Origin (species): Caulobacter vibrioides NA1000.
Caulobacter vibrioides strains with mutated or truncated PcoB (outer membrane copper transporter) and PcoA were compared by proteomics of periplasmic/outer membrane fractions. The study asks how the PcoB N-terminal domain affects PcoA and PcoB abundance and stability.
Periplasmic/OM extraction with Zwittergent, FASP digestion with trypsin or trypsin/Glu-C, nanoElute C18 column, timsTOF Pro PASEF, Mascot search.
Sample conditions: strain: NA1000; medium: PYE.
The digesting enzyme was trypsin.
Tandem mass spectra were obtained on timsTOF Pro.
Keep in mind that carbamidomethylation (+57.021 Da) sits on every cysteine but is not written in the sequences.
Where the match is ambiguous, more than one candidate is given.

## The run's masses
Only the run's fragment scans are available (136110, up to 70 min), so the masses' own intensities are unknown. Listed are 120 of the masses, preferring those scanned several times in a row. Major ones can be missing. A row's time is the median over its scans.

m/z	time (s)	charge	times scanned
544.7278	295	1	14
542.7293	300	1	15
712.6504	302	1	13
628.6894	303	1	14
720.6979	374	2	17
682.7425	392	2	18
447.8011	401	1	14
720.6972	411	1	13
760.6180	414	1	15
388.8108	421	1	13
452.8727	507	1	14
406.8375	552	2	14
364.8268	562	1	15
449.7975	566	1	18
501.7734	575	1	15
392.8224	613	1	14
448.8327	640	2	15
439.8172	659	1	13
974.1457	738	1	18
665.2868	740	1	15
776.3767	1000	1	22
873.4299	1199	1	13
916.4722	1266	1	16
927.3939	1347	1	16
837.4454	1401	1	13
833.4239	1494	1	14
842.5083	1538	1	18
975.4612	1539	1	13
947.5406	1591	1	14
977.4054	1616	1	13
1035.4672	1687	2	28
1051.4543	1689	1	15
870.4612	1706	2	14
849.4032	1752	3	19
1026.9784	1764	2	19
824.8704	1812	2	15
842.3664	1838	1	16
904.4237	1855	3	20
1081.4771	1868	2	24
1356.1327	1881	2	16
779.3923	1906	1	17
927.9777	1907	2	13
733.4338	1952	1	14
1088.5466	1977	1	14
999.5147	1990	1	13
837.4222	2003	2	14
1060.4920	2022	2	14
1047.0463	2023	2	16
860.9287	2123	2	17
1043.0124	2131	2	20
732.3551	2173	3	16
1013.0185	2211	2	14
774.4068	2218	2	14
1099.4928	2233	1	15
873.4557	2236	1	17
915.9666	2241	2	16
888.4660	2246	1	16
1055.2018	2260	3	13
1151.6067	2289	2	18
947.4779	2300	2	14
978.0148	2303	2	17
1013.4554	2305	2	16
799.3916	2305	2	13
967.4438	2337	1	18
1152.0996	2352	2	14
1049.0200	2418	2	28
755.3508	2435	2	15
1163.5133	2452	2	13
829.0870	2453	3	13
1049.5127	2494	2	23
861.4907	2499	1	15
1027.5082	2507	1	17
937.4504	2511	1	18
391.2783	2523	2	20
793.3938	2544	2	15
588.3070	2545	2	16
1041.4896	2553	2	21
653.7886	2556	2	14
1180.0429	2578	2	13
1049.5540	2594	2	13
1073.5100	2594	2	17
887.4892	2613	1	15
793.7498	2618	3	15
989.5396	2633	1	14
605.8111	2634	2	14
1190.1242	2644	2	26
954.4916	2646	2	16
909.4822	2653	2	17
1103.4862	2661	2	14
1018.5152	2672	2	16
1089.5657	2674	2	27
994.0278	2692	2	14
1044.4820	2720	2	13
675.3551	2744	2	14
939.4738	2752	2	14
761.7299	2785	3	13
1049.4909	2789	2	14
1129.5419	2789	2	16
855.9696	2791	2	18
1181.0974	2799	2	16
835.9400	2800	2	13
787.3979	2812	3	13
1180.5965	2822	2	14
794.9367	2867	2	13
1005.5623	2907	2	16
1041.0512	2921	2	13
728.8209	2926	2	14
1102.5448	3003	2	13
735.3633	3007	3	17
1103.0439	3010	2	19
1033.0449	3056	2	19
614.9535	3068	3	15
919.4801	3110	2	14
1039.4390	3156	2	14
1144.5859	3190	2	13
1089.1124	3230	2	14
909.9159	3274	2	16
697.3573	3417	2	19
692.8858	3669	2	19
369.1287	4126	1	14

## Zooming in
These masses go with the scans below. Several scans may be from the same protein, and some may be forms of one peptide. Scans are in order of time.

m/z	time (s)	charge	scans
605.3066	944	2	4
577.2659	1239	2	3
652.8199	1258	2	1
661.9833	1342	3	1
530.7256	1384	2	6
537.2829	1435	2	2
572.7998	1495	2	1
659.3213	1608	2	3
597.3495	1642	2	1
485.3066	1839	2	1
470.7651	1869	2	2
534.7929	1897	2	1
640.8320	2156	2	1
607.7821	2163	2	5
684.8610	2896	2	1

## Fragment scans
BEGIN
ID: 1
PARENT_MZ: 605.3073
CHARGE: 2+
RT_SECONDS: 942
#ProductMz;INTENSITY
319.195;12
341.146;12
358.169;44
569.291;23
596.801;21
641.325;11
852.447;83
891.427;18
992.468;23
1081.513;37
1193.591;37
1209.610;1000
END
Candidates:
1) KGGDPSVSYTAK, 90%
Annotated peaks: 319.195 y3; 341.146 b4-NH3; 358.169 b4; 569.291 y5; 596.801 p-NH3++; 641.325 b7; 852.447 y8; 891.427 b9; 992.468 b10; 1081.513 y11; 1209.610 p

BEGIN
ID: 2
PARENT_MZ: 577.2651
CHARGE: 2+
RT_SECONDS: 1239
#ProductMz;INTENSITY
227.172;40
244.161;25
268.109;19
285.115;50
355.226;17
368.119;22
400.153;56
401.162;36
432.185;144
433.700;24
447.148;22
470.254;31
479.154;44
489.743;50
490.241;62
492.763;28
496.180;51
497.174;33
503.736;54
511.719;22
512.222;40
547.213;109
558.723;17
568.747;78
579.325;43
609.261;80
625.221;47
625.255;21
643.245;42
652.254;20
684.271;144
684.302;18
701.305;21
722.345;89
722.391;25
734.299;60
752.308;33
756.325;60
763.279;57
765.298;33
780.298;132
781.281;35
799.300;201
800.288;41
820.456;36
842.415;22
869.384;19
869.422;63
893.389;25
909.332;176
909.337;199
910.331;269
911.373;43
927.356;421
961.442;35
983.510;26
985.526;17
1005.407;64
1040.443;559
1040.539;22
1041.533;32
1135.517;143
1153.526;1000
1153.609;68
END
Candidates:
1) ILQDHDFHE, 99%
Annotated peaks: 227.172 b2; 285.115 y2; 368.119 internal DHD; 400.153 y6++; 432.185 y3; 470.254 b4; 496.180 internal QDHD; 503.736 b8++; 511.719 y8-H2O++; 547.213 y4; 568.747 p-NH3++; 684.271 y5; 722.345 b6; 781.281 y6-H2O; 799.300 y6; 869.422 b7; 909.337 y7-H2O; 910.331 y7-NH3; 927.356 y7; 1040.443 y8; 1153.526 p

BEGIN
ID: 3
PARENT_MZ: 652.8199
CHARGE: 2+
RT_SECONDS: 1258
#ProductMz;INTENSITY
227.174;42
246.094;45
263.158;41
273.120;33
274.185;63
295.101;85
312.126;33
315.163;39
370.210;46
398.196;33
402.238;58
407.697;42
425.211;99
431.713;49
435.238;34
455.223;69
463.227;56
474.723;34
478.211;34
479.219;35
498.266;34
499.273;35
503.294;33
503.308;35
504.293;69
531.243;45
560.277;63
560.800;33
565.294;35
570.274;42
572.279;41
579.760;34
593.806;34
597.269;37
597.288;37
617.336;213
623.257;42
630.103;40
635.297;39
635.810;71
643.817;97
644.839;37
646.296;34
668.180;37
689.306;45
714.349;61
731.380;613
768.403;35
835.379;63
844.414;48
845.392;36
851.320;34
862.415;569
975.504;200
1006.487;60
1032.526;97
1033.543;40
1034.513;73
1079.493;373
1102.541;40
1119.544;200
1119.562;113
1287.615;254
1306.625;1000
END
Candidates:
1) GQSGLMNNTQVR, 99%
Annotated peaks: 273.120 b3; 274.185 y2; 312.126 b4-H2O; 425.211 b5-H2O; 431.713 y7++; 503.294 y4; 560.277 y10++; 617.336 y5; 643.817 p-H2O++; 714.349 y6-NH3; 731.380 y6; 844.414 y7-H2O; 845.392 y7-NH3; 862.415 y7; 975.504 y8; 1032.526 y9; 1102.541 y10-NH3; 1119.562 y10

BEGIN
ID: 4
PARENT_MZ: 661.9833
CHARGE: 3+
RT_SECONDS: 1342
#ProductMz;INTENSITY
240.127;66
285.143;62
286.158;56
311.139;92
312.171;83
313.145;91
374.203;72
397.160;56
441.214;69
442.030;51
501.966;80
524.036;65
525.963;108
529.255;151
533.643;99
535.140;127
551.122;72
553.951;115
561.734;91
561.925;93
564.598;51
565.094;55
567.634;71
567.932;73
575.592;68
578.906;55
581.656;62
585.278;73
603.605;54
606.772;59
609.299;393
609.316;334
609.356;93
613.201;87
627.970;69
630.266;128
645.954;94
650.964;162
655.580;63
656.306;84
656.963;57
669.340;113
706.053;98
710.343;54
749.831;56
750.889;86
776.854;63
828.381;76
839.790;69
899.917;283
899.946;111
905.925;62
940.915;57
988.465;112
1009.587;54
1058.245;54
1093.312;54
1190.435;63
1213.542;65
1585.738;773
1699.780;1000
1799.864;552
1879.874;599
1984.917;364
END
Candidates:
1) NAVNPYLHSDYTPAHRE, 35%
Annotated peaks: 441.214 y3; 606.772 y10++; 609.316 y5; 656.306 p-NH3+++; 899.917 y15++; 988.465 y8; 1585.738 y13; 1699.780 y14

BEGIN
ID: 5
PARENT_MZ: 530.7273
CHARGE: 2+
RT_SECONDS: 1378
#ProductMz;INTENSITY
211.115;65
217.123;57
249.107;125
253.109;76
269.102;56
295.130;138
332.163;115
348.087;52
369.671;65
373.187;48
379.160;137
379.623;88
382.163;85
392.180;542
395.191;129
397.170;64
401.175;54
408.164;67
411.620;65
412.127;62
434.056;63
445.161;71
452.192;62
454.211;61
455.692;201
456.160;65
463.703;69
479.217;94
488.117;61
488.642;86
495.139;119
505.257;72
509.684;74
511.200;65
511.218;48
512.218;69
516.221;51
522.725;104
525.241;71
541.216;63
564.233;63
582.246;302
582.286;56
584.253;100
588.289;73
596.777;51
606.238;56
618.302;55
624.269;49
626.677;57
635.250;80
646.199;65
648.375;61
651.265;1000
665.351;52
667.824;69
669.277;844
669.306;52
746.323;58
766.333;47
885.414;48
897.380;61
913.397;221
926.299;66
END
Candidates:
1) HMQGGASPFE, 99%
Annotated peaks: 269.102 b2; 295.130 y2; 332.163 internal SPF; 379.160 b3-H2O; 392.180 y3; 397.170 b3; 479.217 y4; 511.200 b5; 564.233 b6-H2O; 582.246 b6; 651.265 b7-H2O; 669.277 b7; 766.333 b8; 913.397 b9

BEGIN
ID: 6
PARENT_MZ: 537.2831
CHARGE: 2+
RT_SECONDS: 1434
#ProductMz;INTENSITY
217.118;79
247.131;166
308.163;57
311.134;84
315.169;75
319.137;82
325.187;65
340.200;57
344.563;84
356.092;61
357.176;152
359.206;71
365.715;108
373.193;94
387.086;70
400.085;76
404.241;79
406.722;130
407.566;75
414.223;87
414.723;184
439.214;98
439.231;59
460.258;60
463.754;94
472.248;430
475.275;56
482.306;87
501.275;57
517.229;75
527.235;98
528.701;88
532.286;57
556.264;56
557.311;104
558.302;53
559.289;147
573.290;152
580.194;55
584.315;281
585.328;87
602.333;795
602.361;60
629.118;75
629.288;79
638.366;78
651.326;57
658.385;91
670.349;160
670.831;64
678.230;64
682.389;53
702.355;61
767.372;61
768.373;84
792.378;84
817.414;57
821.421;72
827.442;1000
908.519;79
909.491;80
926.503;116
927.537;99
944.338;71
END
Candidates:
1) AGKPFTPQVE, 95%
Annotated peaks: 247.131 y2; 325.187 internal PQV; 357.176 y3-H2O; 414.223 b8++; 463.754 b9++; 472.248 y4; 501.275 b5; 556.264 y5-NH3; 573.290 y5; 584.315 b6-H2O; 602.333 b6; 702.355 y6-H2O; 817.414 y7; 827.442 b8; 909.491 b9-NH3; 926.503 b9

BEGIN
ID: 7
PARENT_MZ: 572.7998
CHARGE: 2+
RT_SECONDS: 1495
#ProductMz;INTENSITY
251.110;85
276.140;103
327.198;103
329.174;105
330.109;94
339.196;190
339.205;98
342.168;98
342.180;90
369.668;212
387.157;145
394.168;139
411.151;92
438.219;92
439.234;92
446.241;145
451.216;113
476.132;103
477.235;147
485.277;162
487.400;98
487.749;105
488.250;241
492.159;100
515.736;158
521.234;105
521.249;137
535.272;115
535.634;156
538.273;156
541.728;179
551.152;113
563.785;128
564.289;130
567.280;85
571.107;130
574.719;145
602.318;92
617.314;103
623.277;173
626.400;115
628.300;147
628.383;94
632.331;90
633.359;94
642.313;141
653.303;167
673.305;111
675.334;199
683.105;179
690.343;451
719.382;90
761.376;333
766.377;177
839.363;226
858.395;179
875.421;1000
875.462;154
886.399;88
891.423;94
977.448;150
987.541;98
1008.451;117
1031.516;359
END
Candidates:
1) IGVNAGSLERE, 99%
Annotated peaks: 342.180 internal GVNA; 438.219 y8++; 487.749 y9++; 564.289 p-NH3++; 673.305 y6-NH3; 690.343 y6; 761.376 y7; 858.395 y8-NH3; 875.421 y8; 1031.516 y10

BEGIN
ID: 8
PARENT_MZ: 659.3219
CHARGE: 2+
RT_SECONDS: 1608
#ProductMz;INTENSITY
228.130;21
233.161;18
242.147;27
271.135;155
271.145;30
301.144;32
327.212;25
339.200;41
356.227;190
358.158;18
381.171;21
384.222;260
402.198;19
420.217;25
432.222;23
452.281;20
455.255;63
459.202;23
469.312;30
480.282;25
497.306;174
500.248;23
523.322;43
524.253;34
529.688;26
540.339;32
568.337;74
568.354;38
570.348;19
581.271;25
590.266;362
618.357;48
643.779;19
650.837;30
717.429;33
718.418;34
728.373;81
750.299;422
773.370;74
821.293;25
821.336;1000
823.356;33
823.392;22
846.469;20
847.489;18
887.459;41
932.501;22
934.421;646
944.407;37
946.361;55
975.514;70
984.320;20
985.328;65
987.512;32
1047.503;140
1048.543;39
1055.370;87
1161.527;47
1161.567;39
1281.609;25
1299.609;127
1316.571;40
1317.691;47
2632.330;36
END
Candidates:
1) GVNIIACPSCAR, 99%
Annotated peaks: 271.135 b3; 356.227 a4; 384.222 b4; 459.202 y8-NH3++; 469.312 a5; 480.282 b5-NH3; 497.306 b5; 524.253 y9++; 581.271 y10++; 590.266 y5; 728.373 b7; 750.299 y6; 821.336 y7; 934.421 y8; 1047.503 y9

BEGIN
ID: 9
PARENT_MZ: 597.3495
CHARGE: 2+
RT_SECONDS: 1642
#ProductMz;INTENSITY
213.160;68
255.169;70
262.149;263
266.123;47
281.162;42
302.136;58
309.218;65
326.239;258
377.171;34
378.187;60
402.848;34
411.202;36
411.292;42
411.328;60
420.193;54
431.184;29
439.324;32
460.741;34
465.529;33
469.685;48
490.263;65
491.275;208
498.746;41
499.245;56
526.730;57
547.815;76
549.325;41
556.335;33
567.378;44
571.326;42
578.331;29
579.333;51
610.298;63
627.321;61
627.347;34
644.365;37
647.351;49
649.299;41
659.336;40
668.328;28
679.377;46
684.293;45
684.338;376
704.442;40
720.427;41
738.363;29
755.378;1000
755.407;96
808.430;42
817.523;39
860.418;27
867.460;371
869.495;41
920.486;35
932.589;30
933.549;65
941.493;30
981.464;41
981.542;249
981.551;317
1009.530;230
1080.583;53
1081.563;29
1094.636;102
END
Candidates:
1) VIIIAGHIDSR, 65%
2) VILIAGHIDSR, 35%
Annotated peaks, taking the likeliest candidate: 213.160 b2; 262.149 y2; 266.123 internal AGH; 326.239 b3; 377.171 y3; 378.187 y7++; 411.292 internal IIIA; 411.328 a4; 439.324 b4; 490.263 y4; 491.275 y9++; 547.815 y10++; 567.378 b6; 610.298 y5-NH3; 627.321 y5; 684.338 y6; 704.442 b7; 738.363 y7-NH3; 755.378 y7; 817.523 b8; 981.551 y9; 1094.636 y10

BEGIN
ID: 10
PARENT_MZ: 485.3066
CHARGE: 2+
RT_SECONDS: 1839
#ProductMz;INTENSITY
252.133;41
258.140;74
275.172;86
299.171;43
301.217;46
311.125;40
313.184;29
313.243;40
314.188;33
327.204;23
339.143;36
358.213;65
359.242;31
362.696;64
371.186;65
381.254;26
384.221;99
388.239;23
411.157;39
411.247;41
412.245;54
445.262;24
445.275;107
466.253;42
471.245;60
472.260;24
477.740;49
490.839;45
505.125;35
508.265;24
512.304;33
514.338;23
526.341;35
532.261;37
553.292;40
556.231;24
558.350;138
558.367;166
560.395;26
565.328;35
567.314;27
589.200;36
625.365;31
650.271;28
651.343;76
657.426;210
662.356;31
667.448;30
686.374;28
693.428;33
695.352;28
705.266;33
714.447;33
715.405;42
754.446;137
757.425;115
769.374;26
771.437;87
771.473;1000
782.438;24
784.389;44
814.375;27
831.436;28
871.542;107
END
Candidates:
1) VVNVLGIQK, 99%
Annotated peaks: 258.140 y2-NH3; 275.172 y2; 299.171 internal GIQ; 313.184 b3; 327.204 internal NVL; 384.221 internal NVLG; 445.275 y4; 558.367 y5; 565.328 b6-NH3; 657.426 y6; 754.446 y7-NH3; 771.473 y7

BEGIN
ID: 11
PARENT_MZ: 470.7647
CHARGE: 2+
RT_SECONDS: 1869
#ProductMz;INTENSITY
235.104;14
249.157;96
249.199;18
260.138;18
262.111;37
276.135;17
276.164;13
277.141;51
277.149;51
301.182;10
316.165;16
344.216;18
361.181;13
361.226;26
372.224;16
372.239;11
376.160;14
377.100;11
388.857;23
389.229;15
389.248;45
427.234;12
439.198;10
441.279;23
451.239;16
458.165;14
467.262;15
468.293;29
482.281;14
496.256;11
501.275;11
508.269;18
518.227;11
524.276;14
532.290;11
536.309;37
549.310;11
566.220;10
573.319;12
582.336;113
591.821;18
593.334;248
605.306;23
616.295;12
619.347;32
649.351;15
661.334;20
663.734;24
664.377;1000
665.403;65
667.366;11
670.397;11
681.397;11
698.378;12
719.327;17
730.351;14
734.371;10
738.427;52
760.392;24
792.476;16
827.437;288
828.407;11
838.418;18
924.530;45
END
Candidates:
1) IYAGFITR, 99%
Annotated peaks: 235.104 internal YA; 249.157 a2; 276.164 y2; 277.149 b2; 372.224 y3-NH3; 389.248 y3; 536.309 y4; 593.334 y5; 664.377 y6; 827.437 y7

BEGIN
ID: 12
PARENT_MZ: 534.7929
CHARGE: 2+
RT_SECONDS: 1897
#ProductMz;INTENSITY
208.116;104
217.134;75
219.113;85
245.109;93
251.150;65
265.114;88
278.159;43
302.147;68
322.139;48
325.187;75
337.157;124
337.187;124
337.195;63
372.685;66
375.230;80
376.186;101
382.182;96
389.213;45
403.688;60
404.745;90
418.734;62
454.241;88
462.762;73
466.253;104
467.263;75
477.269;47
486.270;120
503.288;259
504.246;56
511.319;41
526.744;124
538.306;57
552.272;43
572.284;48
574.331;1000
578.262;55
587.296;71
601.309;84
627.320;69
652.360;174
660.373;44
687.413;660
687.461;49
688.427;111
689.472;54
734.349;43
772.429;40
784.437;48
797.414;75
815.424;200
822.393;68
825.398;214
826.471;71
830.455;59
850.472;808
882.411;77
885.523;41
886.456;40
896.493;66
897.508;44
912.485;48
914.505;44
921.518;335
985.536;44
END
Candidates:
1) FAYLAQVTR, 99%
Annotated peaks: 219.113 b2; 375.230 y3; 382.182 b3; 486.270 y4-NH3; 503.288 y4; 574.331 y5; 687.413 y6; 850.472 y7; 921.518 y8

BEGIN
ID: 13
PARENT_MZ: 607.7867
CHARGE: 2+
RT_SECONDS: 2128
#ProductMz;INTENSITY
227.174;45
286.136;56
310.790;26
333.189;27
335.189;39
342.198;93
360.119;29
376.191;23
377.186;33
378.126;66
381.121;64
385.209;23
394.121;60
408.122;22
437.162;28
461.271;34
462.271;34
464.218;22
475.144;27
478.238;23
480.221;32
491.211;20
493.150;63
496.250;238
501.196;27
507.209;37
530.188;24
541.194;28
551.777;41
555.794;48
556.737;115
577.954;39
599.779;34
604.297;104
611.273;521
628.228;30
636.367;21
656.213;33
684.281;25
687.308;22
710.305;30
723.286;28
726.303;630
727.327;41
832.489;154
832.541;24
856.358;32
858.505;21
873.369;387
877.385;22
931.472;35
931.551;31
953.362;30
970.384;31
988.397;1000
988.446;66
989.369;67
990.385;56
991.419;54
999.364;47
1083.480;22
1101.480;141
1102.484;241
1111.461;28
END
Candidates:
1) LLDFDDYASR, 65%
2) LIDFDDYASR, 35%
Annotated peaks, taking the likeliest candidate: 227.174 b2; 333.189 y3; 342.198 b3; 378.126 internal DFD; 394.121 internal DDY; 437.162 internal DYAS; 478.238 y4-H2O; 491.211 internal LDFD; 496.250 y4; 541.194 internal FDDY; 604.297 b5; 611.273 y5; 726.303 y6; 873.369 y7; 970.384 y8-H2O; 988.397 y8; 1083.480 y9-H2O; 1101.480 y9

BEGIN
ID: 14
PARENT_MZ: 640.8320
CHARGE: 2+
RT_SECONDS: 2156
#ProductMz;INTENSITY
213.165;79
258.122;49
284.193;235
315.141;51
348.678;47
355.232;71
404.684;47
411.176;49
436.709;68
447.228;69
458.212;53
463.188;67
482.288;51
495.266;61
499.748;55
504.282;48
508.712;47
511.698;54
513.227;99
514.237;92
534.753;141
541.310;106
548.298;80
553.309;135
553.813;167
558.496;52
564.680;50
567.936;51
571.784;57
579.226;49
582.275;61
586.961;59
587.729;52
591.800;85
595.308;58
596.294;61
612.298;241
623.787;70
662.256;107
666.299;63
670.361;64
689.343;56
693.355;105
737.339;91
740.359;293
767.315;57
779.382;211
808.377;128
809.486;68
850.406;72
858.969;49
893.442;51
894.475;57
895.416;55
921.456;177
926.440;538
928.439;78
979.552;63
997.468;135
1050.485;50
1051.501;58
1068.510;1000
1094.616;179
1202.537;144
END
Candidates:
1) VIAAWQVHDIE, 99%
Annotated peaks: 258.122 internal AW; 284.193 b3; 315.141 internal WQ; 355.232 b4; 513.227 y4; 534.753 y9++; 541.310 b5; 612.298 y5; 740.359 y6; 926.440 y7; 997.468 y8; 1050.485 y9-H2O; 1051.501 y9-NH3; 1068.510 y9

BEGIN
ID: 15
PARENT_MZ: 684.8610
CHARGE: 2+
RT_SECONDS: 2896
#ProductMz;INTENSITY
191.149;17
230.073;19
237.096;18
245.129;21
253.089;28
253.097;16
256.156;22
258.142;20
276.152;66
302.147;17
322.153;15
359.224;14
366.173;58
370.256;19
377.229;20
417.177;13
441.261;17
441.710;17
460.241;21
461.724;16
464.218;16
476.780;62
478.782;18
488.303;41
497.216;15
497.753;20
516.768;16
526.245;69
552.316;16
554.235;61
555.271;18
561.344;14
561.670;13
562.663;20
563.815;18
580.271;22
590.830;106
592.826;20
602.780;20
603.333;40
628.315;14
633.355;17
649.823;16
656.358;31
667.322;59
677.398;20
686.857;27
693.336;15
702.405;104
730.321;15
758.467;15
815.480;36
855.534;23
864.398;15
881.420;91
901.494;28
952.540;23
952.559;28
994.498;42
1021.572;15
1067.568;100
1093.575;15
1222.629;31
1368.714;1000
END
Candidates:
1) GMIDHIVDLVEK, 99%
Annotated peaks: 258.142 y2-H2O; 276.152 y2; 366.173 internal IDH; 417.177 b4; 476.780 y8++; 488.303 y4; 497.216 internal MIDH; 497.753 b9++; 526.245 a5; 554.235 b5; 590.830 y10++; 603.333 y5; 656.358 y11++; 667.322 b6; 702.405 y6; 815.480 y7; 881.420 b8; 952.540 y8; 994.498 b9; 1067.568 y9; 1093.575 b10; 1222.629 b11; 1368.714 p

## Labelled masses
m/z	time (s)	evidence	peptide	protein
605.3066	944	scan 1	KGGDPSVSYTAK	hisE
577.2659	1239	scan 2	ILQDHDFHE	ispG
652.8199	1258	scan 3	GQSGLMNNTQVR	M28 Zn-Peptidase (A0A0H3C4Z2)
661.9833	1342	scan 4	NAVNPYLHSDYTPAHRE (only a guess)	sppA, if the peptide is right
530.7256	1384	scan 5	HMQGGASPFE	sppA
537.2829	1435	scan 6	AGKPFTPQVE	NTF2 superfamily protein (A0A0H3ICS7)
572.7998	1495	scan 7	IGVNAGSLERE	ispG
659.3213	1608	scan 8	GVNIIACPSCAR	ispG
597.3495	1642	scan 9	VIIIAGHIDSR (I or L uncertain)	M28 Zn-Peptidase (A0A0H3C4Z2)
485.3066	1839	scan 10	VVNVLGIQK	M28 Zn-Peptidase (A0A0H3C4Z2)
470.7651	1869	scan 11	IYAGFITR	sppA
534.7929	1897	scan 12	FAYLAQVTR	M28 Zn-Peptidase (A0A0H3C4Z2)
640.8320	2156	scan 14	VIAAWQVHDIE	NTF2 superfamily protein (A0A0H3ICS7)
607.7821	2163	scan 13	LLDFDDYASR (I or L uncertain)	sppA
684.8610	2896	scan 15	GMIDHIVDLVEK	ispG

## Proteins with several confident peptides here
- Scans 2, 7, 8 and 15: 4 peptides of 4-hydroxy-3-methylbut-2-en-1-yl diphosphate synthase (flavodoxin) (ispG, Q9A9W0). These scans cover residues 141-151, 174-182, 271-282 and 351-362 of its 383 residues.
- Scans 3, 9, 10 and 12: 4 peptides of M28 Zn-Peptidase (CCNA_00933, A0A0H3C4Z2). These scans cover residues 118-126, 134-144, 227-238 and 346-354 of its 468 residues.
- Scans 5, 11 and 13: 3 peptides of Signal peptide peptidase A (sppA, A0A0H3C8B4). These scans cover residues 277-286, 463-470 and 529-538 of its 594 residues. Scan 4 may belong here too.
- Scans 6 and 14: 2 peptides of NTF2 superfamily protein (CCNA_03898, A0A0H3ICS7). These scans cover residues 11-21 and 125-134 of its 145 residues.